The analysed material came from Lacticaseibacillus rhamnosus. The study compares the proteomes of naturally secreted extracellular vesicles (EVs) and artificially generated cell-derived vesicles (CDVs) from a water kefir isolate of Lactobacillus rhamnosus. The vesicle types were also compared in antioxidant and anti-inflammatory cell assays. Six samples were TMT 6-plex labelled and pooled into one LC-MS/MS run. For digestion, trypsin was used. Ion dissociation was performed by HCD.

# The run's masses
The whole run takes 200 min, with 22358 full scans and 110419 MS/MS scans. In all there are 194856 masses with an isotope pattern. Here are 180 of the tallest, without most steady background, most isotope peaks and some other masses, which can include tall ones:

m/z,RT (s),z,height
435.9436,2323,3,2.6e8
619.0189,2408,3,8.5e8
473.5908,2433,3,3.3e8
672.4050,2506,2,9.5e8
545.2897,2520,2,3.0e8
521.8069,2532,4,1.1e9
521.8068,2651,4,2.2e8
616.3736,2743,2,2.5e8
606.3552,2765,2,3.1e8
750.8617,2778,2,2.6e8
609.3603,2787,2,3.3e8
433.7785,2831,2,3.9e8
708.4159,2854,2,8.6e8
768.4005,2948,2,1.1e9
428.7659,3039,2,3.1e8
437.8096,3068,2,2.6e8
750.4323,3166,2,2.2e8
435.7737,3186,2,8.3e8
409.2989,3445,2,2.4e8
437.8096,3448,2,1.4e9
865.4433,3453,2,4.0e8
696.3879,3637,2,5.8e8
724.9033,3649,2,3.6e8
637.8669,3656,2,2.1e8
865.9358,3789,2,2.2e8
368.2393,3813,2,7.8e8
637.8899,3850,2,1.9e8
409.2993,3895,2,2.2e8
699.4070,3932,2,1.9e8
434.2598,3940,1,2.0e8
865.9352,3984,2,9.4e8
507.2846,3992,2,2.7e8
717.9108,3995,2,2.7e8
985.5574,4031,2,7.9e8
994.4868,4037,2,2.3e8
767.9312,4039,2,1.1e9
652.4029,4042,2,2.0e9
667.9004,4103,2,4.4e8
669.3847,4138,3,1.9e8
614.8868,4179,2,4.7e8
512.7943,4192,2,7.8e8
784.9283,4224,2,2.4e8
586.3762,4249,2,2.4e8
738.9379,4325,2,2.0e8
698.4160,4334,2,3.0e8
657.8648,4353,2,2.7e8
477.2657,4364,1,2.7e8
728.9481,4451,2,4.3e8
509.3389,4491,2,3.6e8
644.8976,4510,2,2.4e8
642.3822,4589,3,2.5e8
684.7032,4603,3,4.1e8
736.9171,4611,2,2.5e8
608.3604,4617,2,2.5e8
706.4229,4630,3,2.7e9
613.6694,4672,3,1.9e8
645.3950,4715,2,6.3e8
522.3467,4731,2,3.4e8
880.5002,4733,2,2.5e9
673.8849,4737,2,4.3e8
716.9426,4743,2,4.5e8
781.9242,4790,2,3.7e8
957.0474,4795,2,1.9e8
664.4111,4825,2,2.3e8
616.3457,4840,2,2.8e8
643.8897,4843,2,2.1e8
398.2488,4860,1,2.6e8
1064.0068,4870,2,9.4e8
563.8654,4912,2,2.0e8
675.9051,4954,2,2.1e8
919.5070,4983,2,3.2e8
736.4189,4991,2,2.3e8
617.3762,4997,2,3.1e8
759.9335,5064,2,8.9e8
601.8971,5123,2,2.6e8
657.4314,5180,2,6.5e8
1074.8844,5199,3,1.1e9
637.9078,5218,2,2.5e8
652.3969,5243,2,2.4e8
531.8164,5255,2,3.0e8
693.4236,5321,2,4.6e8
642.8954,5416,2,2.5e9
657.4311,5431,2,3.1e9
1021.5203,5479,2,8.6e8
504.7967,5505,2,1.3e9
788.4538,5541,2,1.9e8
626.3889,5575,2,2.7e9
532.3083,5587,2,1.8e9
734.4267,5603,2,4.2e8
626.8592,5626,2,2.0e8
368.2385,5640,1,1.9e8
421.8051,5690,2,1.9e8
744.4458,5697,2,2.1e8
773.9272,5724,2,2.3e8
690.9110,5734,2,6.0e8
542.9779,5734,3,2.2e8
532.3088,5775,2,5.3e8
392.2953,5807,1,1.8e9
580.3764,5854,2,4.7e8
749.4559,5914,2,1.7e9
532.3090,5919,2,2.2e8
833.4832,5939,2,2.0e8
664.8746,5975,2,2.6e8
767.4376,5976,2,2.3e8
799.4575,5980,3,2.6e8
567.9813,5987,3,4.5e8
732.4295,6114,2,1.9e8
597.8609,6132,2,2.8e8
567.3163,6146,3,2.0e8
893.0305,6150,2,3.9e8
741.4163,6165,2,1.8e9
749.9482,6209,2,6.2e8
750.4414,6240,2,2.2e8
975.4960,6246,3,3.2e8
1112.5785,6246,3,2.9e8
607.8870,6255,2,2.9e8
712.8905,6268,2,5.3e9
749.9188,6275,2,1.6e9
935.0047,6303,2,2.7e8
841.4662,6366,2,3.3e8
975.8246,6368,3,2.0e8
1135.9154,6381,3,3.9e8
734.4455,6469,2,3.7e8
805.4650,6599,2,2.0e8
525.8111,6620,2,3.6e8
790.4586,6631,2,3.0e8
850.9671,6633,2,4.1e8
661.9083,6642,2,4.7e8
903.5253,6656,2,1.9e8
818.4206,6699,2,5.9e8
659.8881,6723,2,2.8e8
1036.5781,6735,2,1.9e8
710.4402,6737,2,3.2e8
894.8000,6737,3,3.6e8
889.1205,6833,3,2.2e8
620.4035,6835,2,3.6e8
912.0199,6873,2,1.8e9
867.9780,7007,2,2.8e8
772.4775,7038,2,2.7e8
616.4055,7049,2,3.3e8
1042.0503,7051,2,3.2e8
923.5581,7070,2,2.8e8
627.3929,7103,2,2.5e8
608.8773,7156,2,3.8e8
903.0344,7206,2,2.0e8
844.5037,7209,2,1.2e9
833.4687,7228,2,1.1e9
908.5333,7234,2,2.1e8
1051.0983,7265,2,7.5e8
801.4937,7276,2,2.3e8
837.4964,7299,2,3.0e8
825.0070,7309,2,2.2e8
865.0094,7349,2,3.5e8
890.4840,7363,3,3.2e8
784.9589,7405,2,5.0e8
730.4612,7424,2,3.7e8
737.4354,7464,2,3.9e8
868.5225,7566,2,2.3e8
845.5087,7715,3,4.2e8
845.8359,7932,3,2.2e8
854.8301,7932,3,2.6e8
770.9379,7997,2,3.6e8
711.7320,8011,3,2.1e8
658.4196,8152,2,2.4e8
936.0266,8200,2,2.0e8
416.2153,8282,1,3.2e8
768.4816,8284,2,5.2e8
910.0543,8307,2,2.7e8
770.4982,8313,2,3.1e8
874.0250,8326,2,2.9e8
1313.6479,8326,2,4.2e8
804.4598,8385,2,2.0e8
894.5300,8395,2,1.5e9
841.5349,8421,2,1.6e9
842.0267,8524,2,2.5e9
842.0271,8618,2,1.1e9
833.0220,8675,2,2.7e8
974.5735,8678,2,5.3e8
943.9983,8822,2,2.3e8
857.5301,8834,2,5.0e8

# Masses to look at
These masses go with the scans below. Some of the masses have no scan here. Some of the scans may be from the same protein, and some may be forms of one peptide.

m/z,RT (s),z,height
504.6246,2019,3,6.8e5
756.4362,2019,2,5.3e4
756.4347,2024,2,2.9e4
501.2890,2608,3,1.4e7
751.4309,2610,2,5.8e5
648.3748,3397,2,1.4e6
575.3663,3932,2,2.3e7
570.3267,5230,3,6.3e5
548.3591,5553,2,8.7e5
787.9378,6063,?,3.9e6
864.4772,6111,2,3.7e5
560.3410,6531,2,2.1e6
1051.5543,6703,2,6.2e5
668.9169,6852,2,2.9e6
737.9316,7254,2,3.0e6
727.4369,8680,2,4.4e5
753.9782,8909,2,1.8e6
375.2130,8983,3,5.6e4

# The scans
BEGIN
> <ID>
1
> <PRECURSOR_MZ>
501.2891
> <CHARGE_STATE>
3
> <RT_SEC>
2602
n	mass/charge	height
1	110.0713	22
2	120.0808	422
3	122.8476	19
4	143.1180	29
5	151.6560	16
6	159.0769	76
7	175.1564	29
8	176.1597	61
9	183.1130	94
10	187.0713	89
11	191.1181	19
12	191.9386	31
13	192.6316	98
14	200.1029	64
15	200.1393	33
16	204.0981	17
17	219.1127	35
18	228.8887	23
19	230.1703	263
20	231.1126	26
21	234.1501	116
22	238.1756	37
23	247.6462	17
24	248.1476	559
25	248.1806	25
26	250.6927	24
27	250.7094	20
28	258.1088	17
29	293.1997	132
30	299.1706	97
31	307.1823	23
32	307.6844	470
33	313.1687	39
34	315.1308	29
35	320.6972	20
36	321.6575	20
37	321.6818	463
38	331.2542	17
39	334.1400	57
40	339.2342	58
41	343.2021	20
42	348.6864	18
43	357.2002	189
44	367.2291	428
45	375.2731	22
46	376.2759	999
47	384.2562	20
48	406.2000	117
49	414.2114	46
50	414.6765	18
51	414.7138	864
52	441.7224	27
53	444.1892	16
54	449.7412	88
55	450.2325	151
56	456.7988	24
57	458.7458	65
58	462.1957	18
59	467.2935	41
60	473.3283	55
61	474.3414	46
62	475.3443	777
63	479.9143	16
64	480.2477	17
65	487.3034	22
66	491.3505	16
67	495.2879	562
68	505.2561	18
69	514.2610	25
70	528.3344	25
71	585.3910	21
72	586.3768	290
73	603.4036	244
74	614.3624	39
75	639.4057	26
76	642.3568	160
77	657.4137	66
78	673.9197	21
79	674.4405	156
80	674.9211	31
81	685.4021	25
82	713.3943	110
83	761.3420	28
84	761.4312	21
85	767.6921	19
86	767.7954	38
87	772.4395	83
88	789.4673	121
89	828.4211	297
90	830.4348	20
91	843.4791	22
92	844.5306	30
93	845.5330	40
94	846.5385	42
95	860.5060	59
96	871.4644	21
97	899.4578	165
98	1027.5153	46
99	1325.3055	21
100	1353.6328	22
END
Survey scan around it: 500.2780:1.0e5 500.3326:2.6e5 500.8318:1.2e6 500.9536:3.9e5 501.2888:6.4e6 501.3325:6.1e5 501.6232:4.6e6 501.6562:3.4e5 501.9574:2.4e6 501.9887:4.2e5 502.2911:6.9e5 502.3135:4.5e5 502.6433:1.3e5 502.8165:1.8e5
Peak annotations:
376.28,y1
475.34,y2
238.18,y2^2+
603.40,y3
674.44,y4
789.47,y5
860.51,y6
367.23,b1
495.29,b2
248.15,b2^2+
642.36,b3
321.68,b3^2+
713.39,b4
357.20,b4^2+
828.42,b5
414.71,b5^2+
899.46,b6
450.23,b6^2+
1027.52,b7
514.26,b7^2+
585.39,y3-18
586.38,y3-17
657.41,y4-17
772.44,y5-17
843.48,y6-17
313.17,b3-17^2+
348.69,b4-17^2+
406.20,b5-17^2+
441.72,b6-17^2+
505.26,b7-18^2+
339.23,a1
467.29,a2
614.36,a3
685.40,a4
871.46,a6
159.08,internal AD-28
187.07,internal AD
191.12,internal FA-28
200.10,internal AQ
219.11,internal FA
258.11,internal ADA
299.17,internal AQV
315.13,internal DAQ
334.14,internal FAD
462.20,internal QFAD
110.07,imm. H
120.08,imm. F
230.17,tag ion
Peptide call: [+229.1629]-HQFADAQVK[+229.1629]
Confidence: confident
Could also be: none
Protein: MFS transporter (E6L36_11995, A0A508YSX4)

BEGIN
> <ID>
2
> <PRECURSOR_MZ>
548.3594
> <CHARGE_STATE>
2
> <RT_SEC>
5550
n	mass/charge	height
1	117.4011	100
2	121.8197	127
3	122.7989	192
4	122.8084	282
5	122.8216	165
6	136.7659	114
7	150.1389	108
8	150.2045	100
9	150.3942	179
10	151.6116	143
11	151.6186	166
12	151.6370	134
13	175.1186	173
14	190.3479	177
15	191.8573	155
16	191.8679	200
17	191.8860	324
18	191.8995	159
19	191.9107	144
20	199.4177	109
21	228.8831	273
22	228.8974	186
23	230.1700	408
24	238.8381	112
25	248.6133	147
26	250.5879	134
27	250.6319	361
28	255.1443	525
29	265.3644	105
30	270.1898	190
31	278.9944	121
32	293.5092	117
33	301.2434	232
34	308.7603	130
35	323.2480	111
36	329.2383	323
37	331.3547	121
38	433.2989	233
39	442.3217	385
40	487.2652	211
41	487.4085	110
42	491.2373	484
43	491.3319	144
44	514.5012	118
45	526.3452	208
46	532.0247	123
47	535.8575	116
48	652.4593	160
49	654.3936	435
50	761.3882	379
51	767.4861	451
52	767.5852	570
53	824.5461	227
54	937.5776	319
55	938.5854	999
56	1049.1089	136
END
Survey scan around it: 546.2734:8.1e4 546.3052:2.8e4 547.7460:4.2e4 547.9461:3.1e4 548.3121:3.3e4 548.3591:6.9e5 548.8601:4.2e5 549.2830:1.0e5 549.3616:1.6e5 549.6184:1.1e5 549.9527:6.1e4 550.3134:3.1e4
Peak annotations:
175.12,y1
654.39,y6
767.49,y7
329.24,b1
442.32,b2
652.46,b4
824.55,b6
255.14,y2-17
301.24,a1
230.17,tag ion
Peptide call: [+229.1629]-VLPITAPR
Confidence: likely
Could also be: none
Protein: Glycosyltransferase (E6L36_04740, A0A508YM60), if the peptide is right

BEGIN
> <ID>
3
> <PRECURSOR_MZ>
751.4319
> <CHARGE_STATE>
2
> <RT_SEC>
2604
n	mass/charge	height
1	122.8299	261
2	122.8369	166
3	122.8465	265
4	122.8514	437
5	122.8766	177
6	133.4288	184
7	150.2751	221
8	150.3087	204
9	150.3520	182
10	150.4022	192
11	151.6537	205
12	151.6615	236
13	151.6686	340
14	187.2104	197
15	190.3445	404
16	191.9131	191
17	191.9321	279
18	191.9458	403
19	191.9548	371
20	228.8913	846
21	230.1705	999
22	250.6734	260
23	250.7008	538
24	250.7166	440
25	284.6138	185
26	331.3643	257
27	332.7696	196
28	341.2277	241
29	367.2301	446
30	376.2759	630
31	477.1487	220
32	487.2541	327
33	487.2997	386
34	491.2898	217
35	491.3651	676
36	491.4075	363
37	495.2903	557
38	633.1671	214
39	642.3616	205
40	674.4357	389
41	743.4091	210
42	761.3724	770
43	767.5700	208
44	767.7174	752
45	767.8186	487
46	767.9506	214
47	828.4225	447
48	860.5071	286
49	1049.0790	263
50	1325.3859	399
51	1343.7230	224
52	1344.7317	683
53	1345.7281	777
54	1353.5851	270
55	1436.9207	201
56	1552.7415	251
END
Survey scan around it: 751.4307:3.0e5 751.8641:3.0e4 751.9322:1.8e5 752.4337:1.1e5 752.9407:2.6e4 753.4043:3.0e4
The same neutral mass as scan 1, in a different charge state and at about the same time. Shared peaks include that scan's b1, b2, b3, b5, y1, y4 and y6.
Peak annotations:
376.28,y1
674.44,y4
860.51,y6
367.23,b1
495.29,b2
642.36,b3
828.42,b5
230.17,tag ion
Peptide call: [+229.1629]-HQFADAQVK[+229.1629]
Confidence: probable
Could also be: none
Protein: MFS transporter (E6L36_11995, A0A508YSX4)

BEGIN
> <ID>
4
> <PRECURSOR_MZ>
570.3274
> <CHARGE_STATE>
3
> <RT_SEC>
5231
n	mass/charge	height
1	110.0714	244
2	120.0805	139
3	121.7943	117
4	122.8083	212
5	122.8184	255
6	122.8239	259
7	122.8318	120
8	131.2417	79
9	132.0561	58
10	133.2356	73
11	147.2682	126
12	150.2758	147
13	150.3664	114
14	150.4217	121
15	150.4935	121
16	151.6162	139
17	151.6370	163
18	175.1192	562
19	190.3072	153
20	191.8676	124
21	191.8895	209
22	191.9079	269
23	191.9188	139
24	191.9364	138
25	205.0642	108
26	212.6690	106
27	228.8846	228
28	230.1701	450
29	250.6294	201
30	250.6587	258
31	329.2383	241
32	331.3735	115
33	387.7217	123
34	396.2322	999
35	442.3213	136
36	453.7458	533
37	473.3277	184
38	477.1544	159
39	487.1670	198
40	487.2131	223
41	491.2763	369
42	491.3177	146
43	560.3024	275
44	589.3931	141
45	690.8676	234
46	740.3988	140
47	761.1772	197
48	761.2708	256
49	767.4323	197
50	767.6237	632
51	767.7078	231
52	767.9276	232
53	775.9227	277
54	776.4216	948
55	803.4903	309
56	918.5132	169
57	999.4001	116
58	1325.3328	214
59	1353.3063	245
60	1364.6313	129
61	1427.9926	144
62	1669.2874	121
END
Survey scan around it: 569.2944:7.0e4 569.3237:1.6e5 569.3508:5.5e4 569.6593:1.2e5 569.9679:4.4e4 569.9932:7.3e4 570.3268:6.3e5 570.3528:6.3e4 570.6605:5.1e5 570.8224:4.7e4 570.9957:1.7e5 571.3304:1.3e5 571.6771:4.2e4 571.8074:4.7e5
Peak annotations:
175.12,y1
396.23,y5^2+
453.75,y6^2+
690.87,y10^2+
329.24,b1
442.32,b2
589.39,b3
803.49,b5
918.51,b6
767.93,b10^2+
387.72,y5-17^2+
120.08,imm. F
230.17,tag ion
Peptide call: [+229.1629]-VLFVDDGSK[+229.1629]DR
Confidence: confident
Could also be: none
Protein: Glycosyltransferase (E6L36_04740, A0A508YM60)

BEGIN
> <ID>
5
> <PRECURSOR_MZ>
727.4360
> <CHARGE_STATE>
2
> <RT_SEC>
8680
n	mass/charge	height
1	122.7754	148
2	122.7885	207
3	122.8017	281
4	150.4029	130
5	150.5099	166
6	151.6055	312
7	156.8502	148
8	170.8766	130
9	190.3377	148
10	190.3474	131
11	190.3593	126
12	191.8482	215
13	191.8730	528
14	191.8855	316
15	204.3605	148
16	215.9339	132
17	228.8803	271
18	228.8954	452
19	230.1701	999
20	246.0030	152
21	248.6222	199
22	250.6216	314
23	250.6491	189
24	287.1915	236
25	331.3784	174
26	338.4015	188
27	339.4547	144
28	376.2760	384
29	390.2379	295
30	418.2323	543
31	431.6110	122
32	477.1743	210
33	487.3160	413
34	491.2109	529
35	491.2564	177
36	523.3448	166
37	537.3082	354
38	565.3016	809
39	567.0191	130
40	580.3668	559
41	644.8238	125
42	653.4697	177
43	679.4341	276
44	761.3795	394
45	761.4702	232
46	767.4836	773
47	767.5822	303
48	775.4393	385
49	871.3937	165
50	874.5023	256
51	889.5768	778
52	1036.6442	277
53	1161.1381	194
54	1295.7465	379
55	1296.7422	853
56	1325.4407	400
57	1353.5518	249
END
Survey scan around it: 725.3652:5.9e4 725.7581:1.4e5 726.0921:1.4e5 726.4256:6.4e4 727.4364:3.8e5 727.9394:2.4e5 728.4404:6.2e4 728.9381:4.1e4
Peak annotations:
376.28,y1
523.34,y2
580.37,y3
679.43,y4
889.58,y6
1036.64,y7
287.19,b1
418.23,b2
565.30,b3
775.44,b5
874.50,b6
390.24,a2
537.31,a3
230.17,tag ion
Peptide call: [+229.1629]-GMFPLVGFK[+229.1629]
Confidence: confident
Could also be: none
Protein: Glycosyltransferase (E6L36_04740, A0A508YM60)

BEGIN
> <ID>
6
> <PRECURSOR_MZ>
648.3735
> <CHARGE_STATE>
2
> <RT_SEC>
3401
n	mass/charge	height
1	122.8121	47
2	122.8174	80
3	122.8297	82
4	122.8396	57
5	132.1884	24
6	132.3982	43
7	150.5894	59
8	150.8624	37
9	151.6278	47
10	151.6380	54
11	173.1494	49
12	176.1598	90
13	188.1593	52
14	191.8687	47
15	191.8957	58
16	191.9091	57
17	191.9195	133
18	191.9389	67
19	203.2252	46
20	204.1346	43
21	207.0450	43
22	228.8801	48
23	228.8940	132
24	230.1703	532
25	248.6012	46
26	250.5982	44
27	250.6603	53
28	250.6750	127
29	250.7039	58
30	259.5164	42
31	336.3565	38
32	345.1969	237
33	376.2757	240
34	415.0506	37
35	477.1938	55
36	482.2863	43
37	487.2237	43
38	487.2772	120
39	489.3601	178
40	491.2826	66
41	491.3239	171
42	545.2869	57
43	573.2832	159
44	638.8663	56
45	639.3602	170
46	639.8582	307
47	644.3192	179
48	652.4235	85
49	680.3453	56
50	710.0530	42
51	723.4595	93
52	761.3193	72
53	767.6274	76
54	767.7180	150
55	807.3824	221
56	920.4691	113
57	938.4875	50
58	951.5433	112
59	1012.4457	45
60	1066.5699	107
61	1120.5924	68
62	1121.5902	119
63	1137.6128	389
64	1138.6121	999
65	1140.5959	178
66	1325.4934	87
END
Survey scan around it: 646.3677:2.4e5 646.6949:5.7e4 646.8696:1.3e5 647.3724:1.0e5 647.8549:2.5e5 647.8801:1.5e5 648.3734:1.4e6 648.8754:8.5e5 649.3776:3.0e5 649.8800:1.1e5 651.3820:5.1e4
Peak annotations:
376.28,y1
489.36,y2
652.42,y3
723.46,y4
951.54,y6
345.20,b1
573.28,b3
644.32,b4
807.38,b5
920.47,b6
545.29,a3
639.36,precursor-18^2+
639.86,precursor-17^2+
230.17,tag ion
Peptide call: [+229.1629]-DNNAYLK[+229.1629]
Confidence: confident
Could also be: none
Protein: GTPase Era (era, A0AAX0K505)

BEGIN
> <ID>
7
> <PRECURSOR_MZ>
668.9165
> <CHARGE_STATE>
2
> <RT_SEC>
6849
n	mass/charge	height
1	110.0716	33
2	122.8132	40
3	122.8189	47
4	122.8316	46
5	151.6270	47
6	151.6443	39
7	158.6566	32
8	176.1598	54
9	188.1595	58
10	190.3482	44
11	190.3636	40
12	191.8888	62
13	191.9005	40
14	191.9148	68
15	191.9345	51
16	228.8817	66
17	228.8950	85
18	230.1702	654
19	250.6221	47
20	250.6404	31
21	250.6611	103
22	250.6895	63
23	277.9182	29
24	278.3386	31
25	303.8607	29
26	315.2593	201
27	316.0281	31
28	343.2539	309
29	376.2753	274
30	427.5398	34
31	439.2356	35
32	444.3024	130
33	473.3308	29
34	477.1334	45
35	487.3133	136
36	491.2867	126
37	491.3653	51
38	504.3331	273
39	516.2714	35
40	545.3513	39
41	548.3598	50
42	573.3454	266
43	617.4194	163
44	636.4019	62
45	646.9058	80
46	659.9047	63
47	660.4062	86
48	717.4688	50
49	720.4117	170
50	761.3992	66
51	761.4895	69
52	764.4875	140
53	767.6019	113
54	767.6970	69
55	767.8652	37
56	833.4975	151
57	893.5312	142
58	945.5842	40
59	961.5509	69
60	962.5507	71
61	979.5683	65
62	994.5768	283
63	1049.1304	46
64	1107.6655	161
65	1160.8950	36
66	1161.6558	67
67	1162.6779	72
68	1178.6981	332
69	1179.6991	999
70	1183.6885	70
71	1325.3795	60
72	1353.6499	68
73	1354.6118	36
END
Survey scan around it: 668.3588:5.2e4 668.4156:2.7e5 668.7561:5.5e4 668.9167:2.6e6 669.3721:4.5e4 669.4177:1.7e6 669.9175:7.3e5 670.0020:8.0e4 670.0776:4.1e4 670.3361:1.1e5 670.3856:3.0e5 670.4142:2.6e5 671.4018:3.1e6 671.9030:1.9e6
Peak annotations:
376.28,y1
504.33,y2
617.42,y3
764.49,y4
893.53,y5
994.58,y6
343.25,b1
444.30,b2
573.35,b3
720.41,b4
833.50,b5
961.55,b6
315.26,a1
545.35,a3
659.90,precursor-18^2+
660.41,precursor-17^2+
230.17,tag ion
962.55,b6 isotope
Peptide call: [+229.1629]-LTEFIQK[+229.1629]
Confidence: confident
Could also be: none
Protein: Glycosyltransferase (E6L36_04740, A0A508YM60)

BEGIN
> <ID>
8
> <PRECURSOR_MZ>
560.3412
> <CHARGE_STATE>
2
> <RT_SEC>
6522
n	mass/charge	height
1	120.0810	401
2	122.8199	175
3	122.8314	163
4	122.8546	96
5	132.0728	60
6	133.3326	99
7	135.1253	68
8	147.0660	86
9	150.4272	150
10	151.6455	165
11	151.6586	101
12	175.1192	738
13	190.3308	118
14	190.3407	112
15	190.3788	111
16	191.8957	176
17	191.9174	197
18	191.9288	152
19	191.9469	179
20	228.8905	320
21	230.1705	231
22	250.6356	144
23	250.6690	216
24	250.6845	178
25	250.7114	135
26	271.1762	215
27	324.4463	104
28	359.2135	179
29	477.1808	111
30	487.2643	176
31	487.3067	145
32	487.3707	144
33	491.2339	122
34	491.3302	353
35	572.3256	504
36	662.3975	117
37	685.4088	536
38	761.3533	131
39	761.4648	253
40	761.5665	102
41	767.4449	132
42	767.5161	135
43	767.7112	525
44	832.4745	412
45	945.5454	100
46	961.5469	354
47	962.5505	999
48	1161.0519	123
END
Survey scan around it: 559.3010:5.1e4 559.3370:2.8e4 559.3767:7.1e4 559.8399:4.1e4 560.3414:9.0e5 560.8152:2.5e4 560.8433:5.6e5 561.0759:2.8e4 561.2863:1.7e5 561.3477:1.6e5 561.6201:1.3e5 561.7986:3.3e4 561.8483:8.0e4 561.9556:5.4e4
Peak annotations:
175.12,y1
662.40,y5
761.46,y6
359.21,b1
572.33,b3
685.41,b4
832.47,b5
271.18,y2-17
120.08,imm. F
230.17,tag ion
Peptide call: [+229.1629]-EVNLFLR
Confidence: probable
Could also be: none
Protein: Glycosyltransferase (E6L36_04740, A0A508YM60)

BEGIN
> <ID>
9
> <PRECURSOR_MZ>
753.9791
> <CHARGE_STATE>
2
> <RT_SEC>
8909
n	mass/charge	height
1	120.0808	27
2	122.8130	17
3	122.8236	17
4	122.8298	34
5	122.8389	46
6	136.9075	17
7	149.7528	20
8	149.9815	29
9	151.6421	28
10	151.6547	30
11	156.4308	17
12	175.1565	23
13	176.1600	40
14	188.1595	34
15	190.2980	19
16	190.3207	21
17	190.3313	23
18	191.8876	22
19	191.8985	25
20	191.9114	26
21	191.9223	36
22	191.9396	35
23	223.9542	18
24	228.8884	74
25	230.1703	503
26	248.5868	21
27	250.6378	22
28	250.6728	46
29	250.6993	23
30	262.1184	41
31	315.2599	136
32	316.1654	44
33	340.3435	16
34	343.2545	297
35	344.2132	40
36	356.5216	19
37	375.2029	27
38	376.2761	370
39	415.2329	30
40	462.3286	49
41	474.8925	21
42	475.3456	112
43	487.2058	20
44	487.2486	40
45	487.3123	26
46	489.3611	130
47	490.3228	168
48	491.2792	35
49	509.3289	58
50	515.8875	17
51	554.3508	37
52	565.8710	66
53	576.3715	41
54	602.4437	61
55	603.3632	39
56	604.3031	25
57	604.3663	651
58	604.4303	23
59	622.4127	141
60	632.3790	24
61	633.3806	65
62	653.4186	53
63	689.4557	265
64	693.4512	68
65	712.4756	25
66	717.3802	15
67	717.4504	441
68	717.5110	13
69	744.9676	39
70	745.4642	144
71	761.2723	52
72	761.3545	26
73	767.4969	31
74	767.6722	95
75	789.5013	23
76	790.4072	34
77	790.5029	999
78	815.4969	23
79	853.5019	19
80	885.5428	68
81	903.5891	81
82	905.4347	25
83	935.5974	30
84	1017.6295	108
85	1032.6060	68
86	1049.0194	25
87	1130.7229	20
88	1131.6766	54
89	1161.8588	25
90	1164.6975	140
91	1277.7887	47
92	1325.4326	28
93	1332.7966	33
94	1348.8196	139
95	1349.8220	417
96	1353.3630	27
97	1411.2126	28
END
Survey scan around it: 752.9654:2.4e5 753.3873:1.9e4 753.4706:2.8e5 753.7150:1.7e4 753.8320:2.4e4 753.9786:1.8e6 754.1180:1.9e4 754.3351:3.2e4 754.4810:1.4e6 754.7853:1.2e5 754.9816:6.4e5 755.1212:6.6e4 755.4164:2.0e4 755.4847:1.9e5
Peak annotations:
376.28,y1
475.35,y2
622.41,y3
693.45,y4
790.50,y5
903.59,y6
1017.63,y7
1164.70,y8
343.25,b1
490.32,b2
604.37,b3
717.45,b4
885.54,b6
1032.61,b7
1131.68,b8
315.26,a1
462.33,a2
576.37,a3
689.46,a4
744.97,precursor-18^2+
745.46,precursor-17^2+
262.12,internal FN
316.17,internal PAF
375.20,internal FNI
415.23,internal PAFV
120.08,imm. F
230.17,tag ion
Peptide call: [+229.1629]-LFNIPAFVK[+229.1629]
Confidence: confident
Could also be: none
Protein: Aminopeptidase (E6L36_09545, A0A508YU58)

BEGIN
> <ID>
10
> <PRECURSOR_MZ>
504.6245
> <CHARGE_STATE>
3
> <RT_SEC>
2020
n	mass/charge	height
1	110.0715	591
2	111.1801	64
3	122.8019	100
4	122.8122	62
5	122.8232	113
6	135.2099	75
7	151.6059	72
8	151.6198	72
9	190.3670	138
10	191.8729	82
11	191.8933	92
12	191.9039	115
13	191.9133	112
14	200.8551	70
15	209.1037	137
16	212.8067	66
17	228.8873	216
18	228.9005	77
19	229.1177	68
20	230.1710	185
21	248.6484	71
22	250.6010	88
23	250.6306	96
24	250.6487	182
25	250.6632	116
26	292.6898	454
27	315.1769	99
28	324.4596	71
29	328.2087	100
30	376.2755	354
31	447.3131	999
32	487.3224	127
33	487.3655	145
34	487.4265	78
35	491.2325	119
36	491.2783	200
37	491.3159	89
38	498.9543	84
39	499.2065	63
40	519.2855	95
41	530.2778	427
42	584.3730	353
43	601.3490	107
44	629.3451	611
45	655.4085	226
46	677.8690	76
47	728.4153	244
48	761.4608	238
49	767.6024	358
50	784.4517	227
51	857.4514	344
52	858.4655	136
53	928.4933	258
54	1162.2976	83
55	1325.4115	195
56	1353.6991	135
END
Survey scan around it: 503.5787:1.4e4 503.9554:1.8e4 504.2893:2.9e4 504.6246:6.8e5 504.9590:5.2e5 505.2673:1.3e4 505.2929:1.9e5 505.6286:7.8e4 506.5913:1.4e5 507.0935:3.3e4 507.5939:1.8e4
Peak annotations:
376.28,y1
447.31,y2
584.37,y3
292.69,y3^2+
655.41,y4
328.21,y4^2+
784.45,y5
530.28,b3
629.35,b4
728.42,b5
857.45,b6
928.49,b7
601.35,a4
498.95,precursor-17^3+
209.10,internal AH
229.12,internal VE
110.07,imm. H
230.17,tag ion
Peptide call: [+229.1629]-DGQVVEAHAK[+229.1629]
Confidence: confident
Could also be: none
Protein: Aminopeptidase (E6L36_09545, A0A508YU58)

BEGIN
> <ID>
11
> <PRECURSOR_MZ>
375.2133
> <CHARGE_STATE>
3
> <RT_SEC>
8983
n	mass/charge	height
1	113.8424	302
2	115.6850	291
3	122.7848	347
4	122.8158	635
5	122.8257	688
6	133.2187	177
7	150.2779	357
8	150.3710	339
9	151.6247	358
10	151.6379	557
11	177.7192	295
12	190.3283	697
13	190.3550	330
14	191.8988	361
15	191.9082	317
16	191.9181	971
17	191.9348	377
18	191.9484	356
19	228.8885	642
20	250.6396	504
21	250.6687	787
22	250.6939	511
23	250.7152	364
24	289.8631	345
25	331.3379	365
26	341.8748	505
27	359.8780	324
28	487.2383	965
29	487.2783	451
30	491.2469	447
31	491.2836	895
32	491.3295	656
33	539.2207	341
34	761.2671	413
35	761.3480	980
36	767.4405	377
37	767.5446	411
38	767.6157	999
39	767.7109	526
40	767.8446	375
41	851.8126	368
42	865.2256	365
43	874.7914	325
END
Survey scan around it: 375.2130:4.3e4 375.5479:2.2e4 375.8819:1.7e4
Peak annotations: -
Peptide call: no peptide assigned

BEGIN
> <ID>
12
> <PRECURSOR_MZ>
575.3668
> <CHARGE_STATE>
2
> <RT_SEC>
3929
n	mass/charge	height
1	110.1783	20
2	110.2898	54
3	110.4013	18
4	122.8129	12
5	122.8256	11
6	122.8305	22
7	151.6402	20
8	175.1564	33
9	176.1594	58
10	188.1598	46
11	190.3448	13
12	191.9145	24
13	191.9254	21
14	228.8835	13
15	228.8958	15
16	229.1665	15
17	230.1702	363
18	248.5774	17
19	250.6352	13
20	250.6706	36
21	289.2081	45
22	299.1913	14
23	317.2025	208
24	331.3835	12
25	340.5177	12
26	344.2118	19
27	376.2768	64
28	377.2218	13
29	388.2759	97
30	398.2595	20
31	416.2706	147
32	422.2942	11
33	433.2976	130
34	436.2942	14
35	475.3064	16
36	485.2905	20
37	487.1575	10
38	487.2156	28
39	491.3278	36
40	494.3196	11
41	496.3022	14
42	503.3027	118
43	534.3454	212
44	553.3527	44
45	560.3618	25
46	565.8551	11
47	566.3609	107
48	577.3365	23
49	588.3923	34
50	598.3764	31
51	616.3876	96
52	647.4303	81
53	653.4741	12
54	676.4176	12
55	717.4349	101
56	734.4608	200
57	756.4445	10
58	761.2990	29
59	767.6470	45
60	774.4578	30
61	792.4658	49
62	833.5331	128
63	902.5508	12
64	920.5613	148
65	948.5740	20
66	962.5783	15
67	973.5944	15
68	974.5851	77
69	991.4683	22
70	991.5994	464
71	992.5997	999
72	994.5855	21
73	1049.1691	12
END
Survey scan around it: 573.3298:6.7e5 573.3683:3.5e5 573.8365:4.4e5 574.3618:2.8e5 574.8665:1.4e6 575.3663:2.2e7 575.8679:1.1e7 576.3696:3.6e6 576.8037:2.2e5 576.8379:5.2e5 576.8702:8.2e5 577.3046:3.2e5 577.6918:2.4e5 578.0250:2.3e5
Peak annotations:
376.28,y1
433.30,y2
534.35,y3
647.43,y4
734.46,y5
833.53,y6
317.20,b1
416.27,b2
503.30,b3
616.39,b4
717.43,b5
774.46,b6
398.26,b2-18
485.29,b3-18
598.38,b4-18
756.44,b6-18
289.21,a1
388.28,a2
475.31,a3
588.39,a4
566.36,precursor-18^2+
230.17,tag ion
Peptide call: [+229.1629]-SVSLTGK[+229.1629]
Confidence: confident
Could also be: none
Protein: MFS transporter (E6L36_11995, A0A508YSX4)

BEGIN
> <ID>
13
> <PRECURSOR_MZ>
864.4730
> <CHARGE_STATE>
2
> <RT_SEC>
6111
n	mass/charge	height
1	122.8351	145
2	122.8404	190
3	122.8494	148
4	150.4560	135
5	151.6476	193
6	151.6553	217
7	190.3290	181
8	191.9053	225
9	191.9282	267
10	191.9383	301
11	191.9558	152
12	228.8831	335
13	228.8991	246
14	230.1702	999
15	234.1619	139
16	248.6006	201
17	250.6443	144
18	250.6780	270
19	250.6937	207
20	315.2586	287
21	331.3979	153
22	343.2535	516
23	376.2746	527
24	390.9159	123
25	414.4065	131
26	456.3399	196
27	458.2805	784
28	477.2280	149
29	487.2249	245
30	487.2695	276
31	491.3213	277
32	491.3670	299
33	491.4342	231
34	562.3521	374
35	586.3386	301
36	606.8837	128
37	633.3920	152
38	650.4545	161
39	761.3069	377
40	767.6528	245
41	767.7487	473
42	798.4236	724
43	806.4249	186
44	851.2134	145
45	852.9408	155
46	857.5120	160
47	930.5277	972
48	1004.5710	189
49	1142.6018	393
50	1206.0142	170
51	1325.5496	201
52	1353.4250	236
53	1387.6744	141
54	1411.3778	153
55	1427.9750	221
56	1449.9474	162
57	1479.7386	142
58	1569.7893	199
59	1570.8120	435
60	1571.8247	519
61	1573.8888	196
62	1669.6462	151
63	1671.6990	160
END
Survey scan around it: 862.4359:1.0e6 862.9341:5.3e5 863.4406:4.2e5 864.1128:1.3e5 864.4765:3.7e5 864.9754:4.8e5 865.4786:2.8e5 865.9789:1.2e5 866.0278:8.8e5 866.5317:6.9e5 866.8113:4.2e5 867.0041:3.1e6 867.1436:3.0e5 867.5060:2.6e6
Peak annotations:
376.27,y1
562.35,y2
633.39,y3
930.53,y6
1142.60,y8
343.25,b1
458.28,b2
586.34,b3
798.42,b5
315.26,a1
230.17,tag ion
Peptide call: [+229.1629]-IDQPDPEAAWK[+229.1629]
Confidence: confident
Could also be: none
Protein: Aminopeptidase (E6L36_09545, A0A508YU58)

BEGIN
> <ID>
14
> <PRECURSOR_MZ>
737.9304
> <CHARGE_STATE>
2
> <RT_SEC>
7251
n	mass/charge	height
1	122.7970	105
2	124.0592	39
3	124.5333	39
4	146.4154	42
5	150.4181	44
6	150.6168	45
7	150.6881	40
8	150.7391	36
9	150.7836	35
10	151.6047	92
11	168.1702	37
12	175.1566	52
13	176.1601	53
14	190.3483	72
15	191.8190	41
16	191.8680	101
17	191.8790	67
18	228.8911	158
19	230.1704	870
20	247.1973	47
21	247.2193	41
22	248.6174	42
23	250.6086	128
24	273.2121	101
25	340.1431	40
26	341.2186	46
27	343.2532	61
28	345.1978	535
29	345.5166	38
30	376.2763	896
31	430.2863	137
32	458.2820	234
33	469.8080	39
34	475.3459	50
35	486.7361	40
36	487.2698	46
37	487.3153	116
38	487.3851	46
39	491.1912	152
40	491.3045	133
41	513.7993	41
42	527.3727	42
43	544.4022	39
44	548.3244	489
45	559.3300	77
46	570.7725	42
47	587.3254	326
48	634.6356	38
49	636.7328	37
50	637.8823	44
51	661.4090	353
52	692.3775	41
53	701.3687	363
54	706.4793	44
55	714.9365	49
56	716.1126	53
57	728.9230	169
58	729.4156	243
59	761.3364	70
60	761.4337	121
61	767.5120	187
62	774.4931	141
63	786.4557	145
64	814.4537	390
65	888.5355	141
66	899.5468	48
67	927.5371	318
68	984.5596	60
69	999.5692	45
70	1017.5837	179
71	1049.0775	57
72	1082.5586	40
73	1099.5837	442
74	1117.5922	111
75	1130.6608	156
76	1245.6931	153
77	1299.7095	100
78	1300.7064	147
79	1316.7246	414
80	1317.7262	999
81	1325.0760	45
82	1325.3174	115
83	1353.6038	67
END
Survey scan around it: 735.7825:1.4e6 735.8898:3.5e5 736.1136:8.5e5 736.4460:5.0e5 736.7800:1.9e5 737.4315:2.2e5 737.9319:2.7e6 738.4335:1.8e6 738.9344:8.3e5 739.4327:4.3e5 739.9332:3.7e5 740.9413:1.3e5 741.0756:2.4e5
Peak annotations:
376.28,y1
491.30,y2
548.32,y3
661.41,y4
774.49,y5
888.54,y6
1017.58,y7
1130.66,y8
345.20,b1
458.28,b2
587.33,b3
701.37,b4
814.45,b5
927.54,b6
984.56,b7
1099.58,b8
999.57,y7-18
1082.56,b8-17
430.29,a2
559.33,a3
786.46,a5
899.55,a6
728.92,precursor-18^2+
729.42,precursor-17^2+
341.22,internal NLL
230.17,tag ion
Peptide call: [+229.1629]-DIENLLGDK[+229.1629]
Confidence: confident
Could also be: none
Protein: GTPase Era (era, A0AAX0K505)

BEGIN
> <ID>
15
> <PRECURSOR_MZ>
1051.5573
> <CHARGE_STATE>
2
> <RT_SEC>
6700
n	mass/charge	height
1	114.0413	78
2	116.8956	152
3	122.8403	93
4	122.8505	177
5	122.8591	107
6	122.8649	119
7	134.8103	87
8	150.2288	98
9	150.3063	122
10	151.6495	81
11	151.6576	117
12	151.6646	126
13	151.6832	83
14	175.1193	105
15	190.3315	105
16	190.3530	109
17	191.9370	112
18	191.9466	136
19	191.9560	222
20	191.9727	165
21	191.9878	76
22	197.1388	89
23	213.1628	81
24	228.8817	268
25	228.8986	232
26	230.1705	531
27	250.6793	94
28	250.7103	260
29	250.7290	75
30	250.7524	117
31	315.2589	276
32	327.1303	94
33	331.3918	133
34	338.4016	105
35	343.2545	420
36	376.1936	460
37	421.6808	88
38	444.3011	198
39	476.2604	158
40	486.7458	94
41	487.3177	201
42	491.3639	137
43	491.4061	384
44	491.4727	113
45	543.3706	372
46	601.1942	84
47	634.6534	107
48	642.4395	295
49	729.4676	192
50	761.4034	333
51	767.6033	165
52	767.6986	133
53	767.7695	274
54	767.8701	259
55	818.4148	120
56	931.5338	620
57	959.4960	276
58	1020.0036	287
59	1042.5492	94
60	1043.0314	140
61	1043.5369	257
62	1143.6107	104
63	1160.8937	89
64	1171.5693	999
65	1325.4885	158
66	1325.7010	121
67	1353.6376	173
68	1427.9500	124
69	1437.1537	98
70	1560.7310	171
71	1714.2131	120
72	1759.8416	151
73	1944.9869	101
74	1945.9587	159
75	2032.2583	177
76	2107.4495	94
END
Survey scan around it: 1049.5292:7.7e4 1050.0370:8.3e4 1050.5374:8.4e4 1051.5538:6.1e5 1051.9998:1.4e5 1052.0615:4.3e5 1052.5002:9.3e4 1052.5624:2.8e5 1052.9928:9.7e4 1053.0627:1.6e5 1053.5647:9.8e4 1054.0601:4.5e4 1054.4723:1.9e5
Peak annotations:
175.12,y1
376.19,y3
959.50,y9
1171.57,y11
1759.84,y17
343.25,b1
444.30,b2
543.37,b3
642.44,b4
729.47,b5
931.53,b7
1143.61,b9
315.26,a1
1042.55,precursor-18^2+
1043.03,precursor-17^2+
327.13,internal PDN
230.17,tag ion
1043.54,precursor-17^2+ isotope
Peptide call: [+229.1629]-ITVVSSDPDNLAGIDSNR
Confidence: confident
Could also be: none
Protein: Aminopeptidase (E6L36_09545, A0A508YU58)

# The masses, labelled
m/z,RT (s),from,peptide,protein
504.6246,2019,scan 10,[+229.1629]-DGQVVEAHAK[+229.1629],Aminopeptidase (A0A508YU58)
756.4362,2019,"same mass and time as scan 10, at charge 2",[+229.1629]-DGQVVEAHAK[+229.1629],Aminopeptidase (A0A508YU58)
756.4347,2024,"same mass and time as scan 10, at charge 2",[+229.1629]-DGQVVEAHAK[+229.1629],Aminopeptidase (A0A508YU58)
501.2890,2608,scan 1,[+229.1629]-HQFADAQVK[+229.1629],MFS transporter (A0A508YSX4)
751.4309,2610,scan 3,[+229.1629]-HQFADAQVK[+229.1629],MFS transporter (A0A508YSX4)
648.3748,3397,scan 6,[+229.1629]-DNNAYLK[+229.1629],era
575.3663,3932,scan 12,[+229.1629]-SVSLTGK[+229.1629],MFS transporter (A0A508YSX4)
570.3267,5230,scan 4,[+229.1629]-VLFVDDGSK[+229.1629]DR,Glycosyltransferase (A0A508YM60)
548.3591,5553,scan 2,[+229.1629]-VLPITAPR (uncertain),"Glycosyltransferase (A0A508YM60), if the peptide is right"
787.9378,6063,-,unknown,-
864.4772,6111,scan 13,[+229.1629]-IDQPDPEAAWK[+229.1629],Aminopeptidase (A0A508YU58)
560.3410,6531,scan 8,[+229.1629]-EVNLFLR,Glycosyltransferase (A0A508YM60)
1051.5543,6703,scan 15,[+229.1629]-ITVVSSDPDNLAGIDSNR,Aminopeptidase (A0A508YU58)
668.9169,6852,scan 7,[+229.1629]-LTEFIQK[+229.1629],Glycosyltransferase (A0A508YM60)
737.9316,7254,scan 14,[+229.1629]-DIENLLGDK[+229.1629],era
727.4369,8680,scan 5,[+229.1629]-GMFPLVGFK[+229.1629],Glycosyltransferase (A0A508YM60)
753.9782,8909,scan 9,[+229.1629]-LFNIPAFVK[+229.1629],Aminopeptidase (A0A508YU58)
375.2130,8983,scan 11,unknown,-

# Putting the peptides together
- Scans 1, 3 and 12: 2 peptides of MFS transporter (E6L36_11995, A0A508YSX4). These scans cover residues 200-206 and 395-403 of its 407 residues.
- Scans 4, 5, 7 and 8: 4 peptides of Glycosyltransferase (E6L36_04740, A0A508YM60). These scans cover residues 30-36, 45-55 and 182-197 of its 330 residues. Scan 2 may belong here too.
- Scans 6 and 14: 2 peptides of GTPase Era (era, A0AAX0K505). These scans cover residues 261-269 and 284-290 of its 300 residues.
- Scans 9, 10, 13 and 15: 4 peptides of Aminopeptidase (E6L36_09545, A0A508YU58). These scans cover residues 79-87, 101-118, 182-192 and 289-298 of its 411 residues.